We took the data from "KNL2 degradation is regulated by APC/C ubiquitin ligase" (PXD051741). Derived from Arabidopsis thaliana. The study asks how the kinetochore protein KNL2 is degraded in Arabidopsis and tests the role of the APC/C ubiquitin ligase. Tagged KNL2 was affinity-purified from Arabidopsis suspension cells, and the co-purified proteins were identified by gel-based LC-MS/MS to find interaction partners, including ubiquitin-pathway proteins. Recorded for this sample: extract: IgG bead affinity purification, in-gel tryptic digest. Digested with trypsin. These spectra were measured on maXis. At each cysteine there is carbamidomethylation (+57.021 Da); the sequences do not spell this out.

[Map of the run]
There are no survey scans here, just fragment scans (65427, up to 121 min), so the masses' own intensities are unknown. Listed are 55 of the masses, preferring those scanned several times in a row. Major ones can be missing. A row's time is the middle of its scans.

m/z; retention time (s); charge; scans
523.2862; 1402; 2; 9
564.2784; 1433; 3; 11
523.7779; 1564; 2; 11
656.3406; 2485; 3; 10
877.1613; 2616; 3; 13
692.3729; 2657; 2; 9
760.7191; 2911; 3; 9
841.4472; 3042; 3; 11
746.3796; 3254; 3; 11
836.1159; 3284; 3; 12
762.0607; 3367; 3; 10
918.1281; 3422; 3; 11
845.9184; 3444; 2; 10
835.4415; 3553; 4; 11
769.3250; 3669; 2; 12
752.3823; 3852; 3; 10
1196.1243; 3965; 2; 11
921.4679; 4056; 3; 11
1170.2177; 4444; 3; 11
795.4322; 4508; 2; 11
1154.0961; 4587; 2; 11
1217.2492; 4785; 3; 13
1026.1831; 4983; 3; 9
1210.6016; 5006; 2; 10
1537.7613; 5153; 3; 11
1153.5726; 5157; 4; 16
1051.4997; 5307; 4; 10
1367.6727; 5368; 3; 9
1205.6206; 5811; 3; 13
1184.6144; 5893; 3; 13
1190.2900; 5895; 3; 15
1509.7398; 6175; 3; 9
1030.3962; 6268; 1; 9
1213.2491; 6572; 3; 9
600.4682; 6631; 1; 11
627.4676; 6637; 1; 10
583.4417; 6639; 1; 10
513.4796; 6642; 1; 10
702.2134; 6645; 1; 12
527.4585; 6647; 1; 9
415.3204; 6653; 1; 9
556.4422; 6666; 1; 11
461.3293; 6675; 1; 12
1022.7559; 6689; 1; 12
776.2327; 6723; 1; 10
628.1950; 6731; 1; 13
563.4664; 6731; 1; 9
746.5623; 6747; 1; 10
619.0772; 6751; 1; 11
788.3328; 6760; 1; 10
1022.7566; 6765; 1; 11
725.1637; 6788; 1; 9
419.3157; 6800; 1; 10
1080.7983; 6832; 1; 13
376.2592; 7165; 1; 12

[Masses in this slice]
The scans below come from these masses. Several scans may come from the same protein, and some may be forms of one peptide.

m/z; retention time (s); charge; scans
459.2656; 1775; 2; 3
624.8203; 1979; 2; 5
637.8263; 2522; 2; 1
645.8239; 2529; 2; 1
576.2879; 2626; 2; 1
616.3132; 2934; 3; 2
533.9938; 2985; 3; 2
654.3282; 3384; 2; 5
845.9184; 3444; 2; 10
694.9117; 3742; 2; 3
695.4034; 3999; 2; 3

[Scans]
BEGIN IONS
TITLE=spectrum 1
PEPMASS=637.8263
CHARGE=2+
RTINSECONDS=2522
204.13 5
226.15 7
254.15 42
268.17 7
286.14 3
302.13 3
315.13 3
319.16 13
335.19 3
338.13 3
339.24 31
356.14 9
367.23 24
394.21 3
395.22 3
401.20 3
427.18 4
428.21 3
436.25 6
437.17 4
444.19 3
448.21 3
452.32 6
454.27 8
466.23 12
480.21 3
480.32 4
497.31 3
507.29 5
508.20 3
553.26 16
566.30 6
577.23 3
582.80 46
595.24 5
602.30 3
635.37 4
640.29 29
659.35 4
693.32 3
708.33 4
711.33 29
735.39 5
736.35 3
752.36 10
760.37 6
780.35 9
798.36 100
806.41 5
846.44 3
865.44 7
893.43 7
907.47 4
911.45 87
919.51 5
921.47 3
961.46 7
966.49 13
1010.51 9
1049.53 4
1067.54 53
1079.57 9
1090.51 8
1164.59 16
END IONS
Peaks accounted for: nothing assigned
Proposed sequence: none found

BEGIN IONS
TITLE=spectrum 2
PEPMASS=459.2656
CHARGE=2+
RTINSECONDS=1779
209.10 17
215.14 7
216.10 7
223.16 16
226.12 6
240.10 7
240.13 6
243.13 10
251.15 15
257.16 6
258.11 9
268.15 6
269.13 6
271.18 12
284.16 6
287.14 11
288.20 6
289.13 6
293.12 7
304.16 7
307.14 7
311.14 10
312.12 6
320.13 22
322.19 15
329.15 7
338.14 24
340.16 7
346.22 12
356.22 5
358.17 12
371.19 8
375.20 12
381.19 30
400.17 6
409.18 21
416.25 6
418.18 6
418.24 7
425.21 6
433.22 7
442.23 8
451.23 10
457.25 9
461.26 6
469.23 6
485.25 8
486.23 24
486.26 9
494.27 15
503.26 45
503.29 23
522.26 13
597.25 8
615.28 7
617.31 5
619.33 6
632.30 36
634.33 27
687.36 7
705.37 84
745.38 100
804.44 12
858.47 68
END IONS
Peaks accounted for: 271.18 = y2-NH3; 288.20 = y2; 486.26 = y4-NH3; 503.29 = y4; 617.31 = y5-NH3; 634.33 = y5; 687.36 = y6-H2O; 705.37 = y6; 804.44 = y7
Proposed sequence: LVAMSQLR, confident, 98%
Protein: Protein TIC110, chloroplastic (TIC110, Q8LPR9)

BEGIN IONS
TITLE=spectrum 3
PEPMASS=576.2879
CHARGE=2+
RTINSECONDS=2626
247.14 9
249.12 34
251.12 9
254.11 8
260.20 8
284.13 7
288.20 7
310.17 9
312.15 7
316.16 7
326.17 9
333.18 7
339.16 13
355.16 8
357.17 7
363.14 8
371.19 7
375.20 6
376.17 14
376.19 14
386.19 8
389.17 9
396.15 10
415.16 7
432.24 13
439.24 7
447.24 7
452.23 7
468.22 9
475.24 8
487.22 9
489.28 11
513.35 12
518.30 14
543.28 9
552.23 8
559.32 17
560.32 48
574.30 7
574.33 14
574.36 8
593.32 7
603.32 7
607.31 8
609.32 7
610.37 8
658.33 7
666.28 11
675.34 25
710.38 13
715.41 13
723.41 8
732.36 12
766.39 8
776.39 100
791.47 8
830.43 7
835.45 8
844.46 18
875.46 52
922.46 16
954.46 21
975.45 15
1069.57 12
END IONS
Peaks accounted for: 249.12 = a2; 376.19 = b3; 489.28 = y5; 543.28 = y6-NH3; 560.32 = y6; 675.34 = y7; 776.39 = b7; 875.46 = y9
Proposed sequence: [Acetyl]-AYVTDALSGGR, probable, 85%
Protein: Protein TIC110, chloroplastic (TIC110, Q8LPR9)

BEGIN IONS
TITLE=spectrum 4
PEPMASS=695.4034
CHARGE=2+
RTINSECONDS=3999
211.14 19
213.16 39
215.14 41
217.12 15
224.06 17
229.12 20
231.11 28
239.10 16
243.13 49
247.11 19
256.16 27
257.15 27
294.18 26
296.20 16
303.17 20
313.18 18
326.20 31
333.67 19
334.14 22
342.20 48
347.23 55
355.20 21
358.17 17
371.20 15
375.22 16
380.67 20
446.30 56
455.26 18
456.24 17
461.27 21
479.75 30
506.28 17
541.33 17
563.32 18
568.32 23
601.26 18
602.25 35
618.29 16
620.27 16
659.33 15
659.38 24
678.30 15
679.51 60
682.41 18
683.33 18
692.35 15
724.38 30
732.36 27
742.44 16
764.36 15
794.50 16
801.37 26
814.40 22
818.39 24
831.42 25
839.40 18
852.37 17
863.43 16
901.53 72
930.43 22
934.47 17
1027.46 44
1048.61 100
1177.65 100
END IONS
Peaks accounted for: 213.16 = b2; 342.20 = b3; 347.23 = y3; 446.30 = y4; 814.40 = b7-NH3; 831.42 = b7; 901.53 = y8; 1048.61 = y9; 1177.65 = y10
Proposed sequence: VLEFN[Deamidated]NLLVSLK, likely, 75%; else VLEFNN[Deamidated]LLVSLK, unlikely, 20%
Protein: Protein TIC110, chloroplastic (TIC110, Q8LPR9)

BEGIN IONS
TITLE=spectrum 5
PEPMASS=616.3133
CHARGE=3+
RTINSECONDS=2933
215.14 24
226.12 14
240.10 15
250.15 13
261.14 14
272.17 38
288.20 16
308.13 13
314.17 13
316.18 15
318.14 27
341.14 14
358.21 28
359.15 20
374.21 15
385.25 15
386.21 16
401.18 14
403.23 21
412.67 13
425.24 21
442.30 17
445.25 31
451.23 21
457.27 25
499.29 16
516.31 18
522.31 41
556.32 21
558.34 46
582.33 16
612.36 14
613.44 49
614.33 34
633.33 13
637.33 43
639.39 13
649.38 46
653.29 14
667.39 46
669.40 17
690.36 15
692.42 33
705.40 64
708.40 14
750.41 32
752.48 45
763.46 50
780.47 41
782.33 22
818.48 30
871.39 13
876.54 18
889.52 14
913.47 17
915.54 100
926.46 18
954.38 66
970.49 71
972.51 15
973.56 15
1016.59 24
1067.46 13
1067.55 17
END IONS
Peaks accounted for: 226.12 = y3 2+; 318.14 = y5-H2O 2+; 451.23 = y3; 649.38 = b7-H2O; 653.29 = y5; 667.39 = b7; 752.48 = a8; 763.46 = b8-NH3; 780.47 = b8; 782.33 = y6; 876.54 = b9-NH3; 954.38 = y8; 1067.46 = y9
Proposed sequence: RGVGPISLIGDESDFER, likely, 80%
Protein: Protein TIC110, chloroplastic (TIC110, Q8LPR9), if the peptide is right

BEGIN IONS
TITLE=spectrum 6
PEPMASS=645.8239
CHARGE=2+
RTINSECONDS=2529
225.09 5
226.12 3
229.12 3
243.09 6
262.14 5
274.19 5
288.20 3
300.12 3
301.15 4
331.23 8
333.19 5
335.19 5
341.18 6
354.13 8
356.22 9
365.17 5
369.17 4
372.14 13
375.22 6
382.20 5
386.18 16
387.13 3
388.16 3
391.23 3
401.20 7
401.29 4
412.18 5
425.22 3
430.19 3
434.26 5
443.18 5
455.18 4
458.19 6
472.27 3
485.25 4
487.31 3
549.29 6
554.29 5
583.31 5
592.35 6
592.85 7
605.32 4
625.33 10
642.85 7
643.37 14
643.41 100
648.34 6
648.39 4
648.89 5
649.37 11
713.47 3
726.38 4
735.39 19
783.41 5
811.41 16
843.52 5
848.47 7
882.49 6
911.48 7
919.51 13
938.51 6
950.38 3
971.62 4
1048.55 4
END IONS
Peaks accounted for: 225.09 = b2-H2O; 243.09 = b2; 335.19 = y3; 354.13 = b3-H2O; 372.14 = b3; 434.26 = y4; 443.18 = b4; 549.29 = y5; 735.39 = y7; 848.47 = y8; 919.51 = y9; 1048.55 = y10
Proposed sequence: [Acetyl]-EAEAISVDVTSK, probable, 85%
Protein: Protein TIC110, chloroplastic (TIC110, Q8LPR9)

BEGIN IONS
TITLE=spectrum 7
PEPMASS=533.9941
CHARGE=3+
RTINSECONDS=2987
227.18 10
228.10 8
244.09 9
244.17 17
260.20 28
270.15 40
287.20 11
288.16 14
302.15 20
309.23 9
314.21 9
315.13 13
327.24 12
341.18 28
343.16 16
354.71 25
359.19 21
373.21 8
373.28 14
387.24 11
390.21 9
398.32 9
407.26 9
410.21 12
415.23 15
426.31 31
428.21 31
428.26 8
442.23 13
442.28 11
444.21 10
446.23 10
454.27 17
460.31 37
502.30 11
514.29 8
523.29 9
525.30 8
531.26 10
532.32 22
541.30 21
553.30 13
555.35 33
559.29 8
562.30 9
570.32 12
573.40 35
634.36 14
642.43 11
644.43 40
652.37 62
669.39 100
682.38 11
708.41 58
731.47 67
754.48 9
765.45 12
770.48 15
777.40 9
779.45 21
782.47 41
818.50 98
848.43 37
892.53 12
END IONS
Peaks accounted for: 227.18 = IL internal; 244.09 = EN internal; 260.20 = y2; 270.15 = ISS-H2O internal; 287.20 = y5 2+; 288.16 = ISS internal; 309.23 = b3-H2O; 314.21 = y6-NH3 2+; 327.24 = b3; 343.16 = VEN internal; 359.19 = ISSA internal; 373.28 = y3; 426.31 = b4; 442.23 = VVEN internal; 444.21 = ENIS internal; 460.31 = y4; 514.29 = b10 2+; 555.35 = b5; 573.40 = y5; 644.43 = y6; 652.37 = b6-NH3; 669.39 = b6; 731.47 = y7; 754.48 = a7; 765.45 = b7-NH3; 782.47 = b7; 818.50 = y8
Proposed sequence: KVVVENISSALSILK, confident, 99%
Protein: Protein TIC110, chloroplastic (TIC110, Q8LPR9)

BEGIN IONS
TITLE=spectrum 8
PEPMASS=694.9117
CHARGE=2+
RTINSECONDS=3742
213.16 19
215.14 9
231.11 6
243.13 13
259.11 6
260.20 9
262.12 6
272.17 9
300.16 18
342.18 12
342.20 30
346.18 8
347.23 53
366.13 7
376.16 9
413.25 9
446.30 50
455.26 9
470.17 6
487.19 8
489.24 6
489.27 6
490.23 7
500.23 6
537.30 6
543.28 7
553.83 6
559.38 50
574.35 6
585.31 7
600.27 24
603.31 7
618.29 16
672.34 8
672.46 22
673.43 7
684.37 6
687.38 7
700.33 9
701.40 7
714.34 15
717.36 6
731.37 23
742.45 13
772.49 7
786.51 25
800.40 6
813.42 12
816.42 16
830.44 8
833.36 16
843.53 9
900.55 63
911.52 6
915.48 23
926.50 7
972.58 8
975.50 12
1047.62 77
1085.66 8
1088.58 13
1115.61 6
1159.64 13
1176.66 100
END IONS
Peaks accounted for: 213.16 = b2; 215.14 = LE-CO internal; 243.13 = LE internal; 260.20 = y2; 262.12 = FN internal; 342.18 = NNL internal; 342.20 = b3; 347.23 = y3; 376.16 = FNN internal; 446.30 = y4; 455.26 = NNLL internal; 489.24 = FNNL internal; 489.27 = b4; 559.38 = y5; 585.31 = b5-H2O; 603.31 = b5; 672.46 = y6; 700.33 = b6-NH3; 717.36 = b6; 786.51 = y7; 813.42 = b7-NH3; 830.44 = b7; 900.55 = y8; 926.50 = b8-NH3; 1047.62 = y9; 1159.64 = y10-NH3; 1176.66 = y10
Proposed sequence: VLEFNNLLVSLK, confident, 99%
Protein: Protein TIC110, chloroplastic (TIC110, Q8LPR9)

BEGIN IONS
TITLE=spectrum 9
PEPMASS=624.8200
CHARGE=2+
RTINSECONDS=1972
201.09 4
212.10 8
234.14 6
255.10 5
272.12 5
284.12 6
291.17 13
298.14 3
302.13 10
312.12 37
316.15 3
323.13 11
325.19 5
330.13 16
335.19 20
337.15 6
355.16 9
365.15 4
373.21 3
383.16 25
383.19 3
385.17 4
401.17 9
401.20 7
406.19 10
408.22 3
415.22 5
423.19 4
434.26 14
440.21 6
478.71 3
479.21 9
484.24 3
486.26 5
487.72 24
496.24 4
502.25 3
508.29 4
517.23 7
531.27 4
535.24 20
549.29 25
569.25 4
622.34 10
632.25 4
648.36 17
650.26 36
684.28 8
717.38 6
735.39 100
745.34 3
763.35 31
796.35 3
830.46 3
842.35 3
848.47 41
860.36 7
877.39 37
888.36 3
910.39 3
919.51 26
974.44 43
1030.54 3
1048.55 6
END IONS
Relative to scan 6, this peptide measures about 42.01 Da lighter. The peaks in common include scan 6's y3, y4, y5, y7, y8, y9 and y10. Moved by the same mass: scan 6's b2 to 201.09, b3 to 330.13, b4 to 401.17.
Peaks accounted for: 201.09 = b2; 234.14 = y2; 272.12 = AEA internal; 298.14 = DVT-H2O internal; 302.13 = a3; 312.12 = b3-H2O; 316.15 = DVT internal; 330.13 = b3; 335.19 = y3; 383.16 = b4-H2O; 401.17 = b4; 401.20 = EAIS internal; 415.22 = ISVD internal; 434.26 = y4; 496.24 = b5-H2O; 549.29 = y5; 648.36 = y6; 717.38 = y7-H2O; 735.39 = y7; 830.46 = y8-H2O; 848.47 = y8; 919.51 = y9; 1030.54 = y10-H2O; 1048.55 = y10
Proposed sequence: EAEAISVDVTSK, confident, 99%
Protein: Protein TIC110, chloroplastic (TIC110, Q8LPR9)

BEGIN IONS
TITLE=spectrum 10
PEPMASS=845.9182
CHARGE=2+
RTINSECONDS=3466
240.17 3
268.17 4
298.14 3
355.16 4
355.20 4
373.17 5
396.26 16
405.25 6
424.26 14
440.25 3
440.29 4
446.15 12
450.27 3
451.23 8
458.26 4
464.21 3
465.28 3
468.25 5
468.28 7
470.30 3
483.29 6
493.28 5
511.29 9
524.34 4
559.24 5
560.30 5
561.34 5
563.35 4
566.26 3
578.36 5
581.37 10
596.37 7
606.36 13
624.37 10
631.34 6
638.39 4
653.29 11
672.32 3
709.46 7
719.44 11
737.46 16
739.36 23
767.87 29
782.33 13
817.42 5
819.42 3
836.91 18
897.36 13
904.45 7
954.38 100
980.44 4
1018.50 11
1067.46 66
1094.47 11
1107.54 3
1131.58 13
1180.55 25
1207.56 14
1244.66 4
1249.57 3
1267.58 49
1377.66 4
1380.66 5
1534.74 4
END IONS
Peaks accounted for: 268.17 = GPI internal; 355.20 = GPIS internal; 396.26 = a5; 424.26 = b5; 451.23 = y3; 483.29 = a6; 493.28 = b6-H2O; 511.29 = b6; 524.34 = PISLI internal; 566.26 = y4; 581.37 = PISLIG internal; 596.37 = a7; 606.36 = b7-H2O; 624.37 = b7; 653.29 = y5; 709.46 = a8; 719.44 = b8-H2O; 737.46 = b8; 739.36 = y13 2+; 767.87 = y14 2+; 782.33 = y6; 836.91 = p-H2O 2+; 897.36 = y7; 954.38 = y8; 1067.46 = y9; 1180.55 = y10; 1249.57 = y11-H2O; 1267.58 = y11; 1380.66 = y12; 1534.74 = y14
Proposed sequence: GVGPISLIGDESDFER, confident, 99%
Protein: Protein TIC110, chloroplastic (TIC110, Q8LPR9)
Likely co-fragmented peptide: DSNEILNSWAGNLEK, 2+, precursor 845.41. Ions: 446.15 = b4; 559.24 = b5; 560.30 = y5; 631.34 = y6; 672.32 = b6; 817.42 = y7; 904.45 = y8; 1018.50 = y9; 1131.58 = y10; 1244.66 = y11

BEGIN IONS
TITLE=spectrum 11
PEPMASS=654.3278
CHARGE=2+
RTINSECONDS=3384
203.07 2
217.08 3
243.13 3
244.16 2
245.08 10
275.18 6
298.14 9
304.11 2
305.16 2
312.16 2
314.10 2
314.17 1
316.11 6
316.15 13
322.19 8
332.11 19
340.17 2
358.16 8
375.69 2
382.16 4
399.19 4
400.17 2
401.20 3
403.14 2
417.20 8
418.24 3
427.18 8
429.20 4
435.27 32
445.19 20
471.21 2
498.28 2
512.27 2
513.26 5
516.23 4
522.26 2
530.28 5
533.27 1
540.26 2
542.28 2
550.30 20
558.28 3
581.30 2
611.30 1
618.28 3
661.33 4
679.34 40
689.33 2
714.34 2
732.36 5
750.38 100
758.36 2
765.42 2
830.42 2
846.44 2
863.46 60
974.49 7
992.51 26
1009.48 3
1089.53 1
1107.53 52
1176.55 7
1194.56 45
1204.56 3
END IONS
Peaks accounted for: 203.07 = SD internal; 217.08 = DE-CO internal; 243.13 = EL internal; 245.08 = DE internal; 298.14 = b3-H2O; 305.16 = y2-NH3; 314.10 = SDE-H2O internal; 314.17 = ELA internal; 316.11 = AED internal; 316.15 = b3; 322.19 = y2; 332.11 = SDE internal; 340.17 = y5 2+; 358.16 = DEL internal; 375.69 = y6 2+; 417.20 = a4; 427.18 = b4-H2O; 429.20 = DELA internal; 435.27 = y3; 445.19 = b4; 530.28 = a5; 533.27 = y4-NH3; 540.26 = b5-H2O; 550.30 = y4; 558.28 = b5; 611.30 = b6-H2O; 661.33 = y5-H2O; 679.34 = y5; 732.36 = y6-H2O; 750.38 = y6; 758.36 = b7; 846.44 = y7-NH3; 863.46 = y7; 974.49 = y8-H2O; 992.51 = y8; 1089.53 = y9-H2O; 1107.53 = y9; 1176.55 = y10-H2O; 1194.56 = y10
Proposed sequence: LSDELAEDLFR, confident, 99%
Protein: Protein TIC110, chloroplastic (TIC110, Q8LPR9)

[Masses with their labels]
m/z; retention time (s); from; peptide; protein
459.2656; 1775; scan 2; LVAMSQLR; TIC110
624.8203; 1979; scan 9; EAEAISVDVTSK; TIC110
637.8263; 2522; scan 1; unknown; -
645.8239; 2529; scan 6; [Acetyl]-EAEAISVDVTSK; TIC110
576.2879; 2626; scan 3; [Acetyl]-AYVTDALSGGR; TIC110
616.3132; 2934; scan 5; RGVGPISLIGDESDFER (uncertain); TIC110, if the peptide is right
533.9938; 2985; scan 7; KVVVENISSALSILK; TIC110
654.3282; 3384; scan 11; LSDELAEDLFR; TIC110
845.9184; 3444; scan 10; GVGPISLIGDESDFER; TIC110
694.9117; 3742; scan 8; VLEFNNLLVSLK; TIC110
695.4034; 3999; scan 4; VLEFN[Deamidated]NLLVSLK (site uncertain); TIC110

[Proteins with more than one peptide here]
- Scans 2, 3, 4, 6, 7, 8, 9, 10 and 11: 7 peptides of Protein TIC110, chloroplastic (TIC110, Q8LPR9). These scans cover residues 333-343, 348-362, 381-392, 403-418, 429-439, 445-452 and 461-472 of its 1016 residues. Scan 5 may belong here too.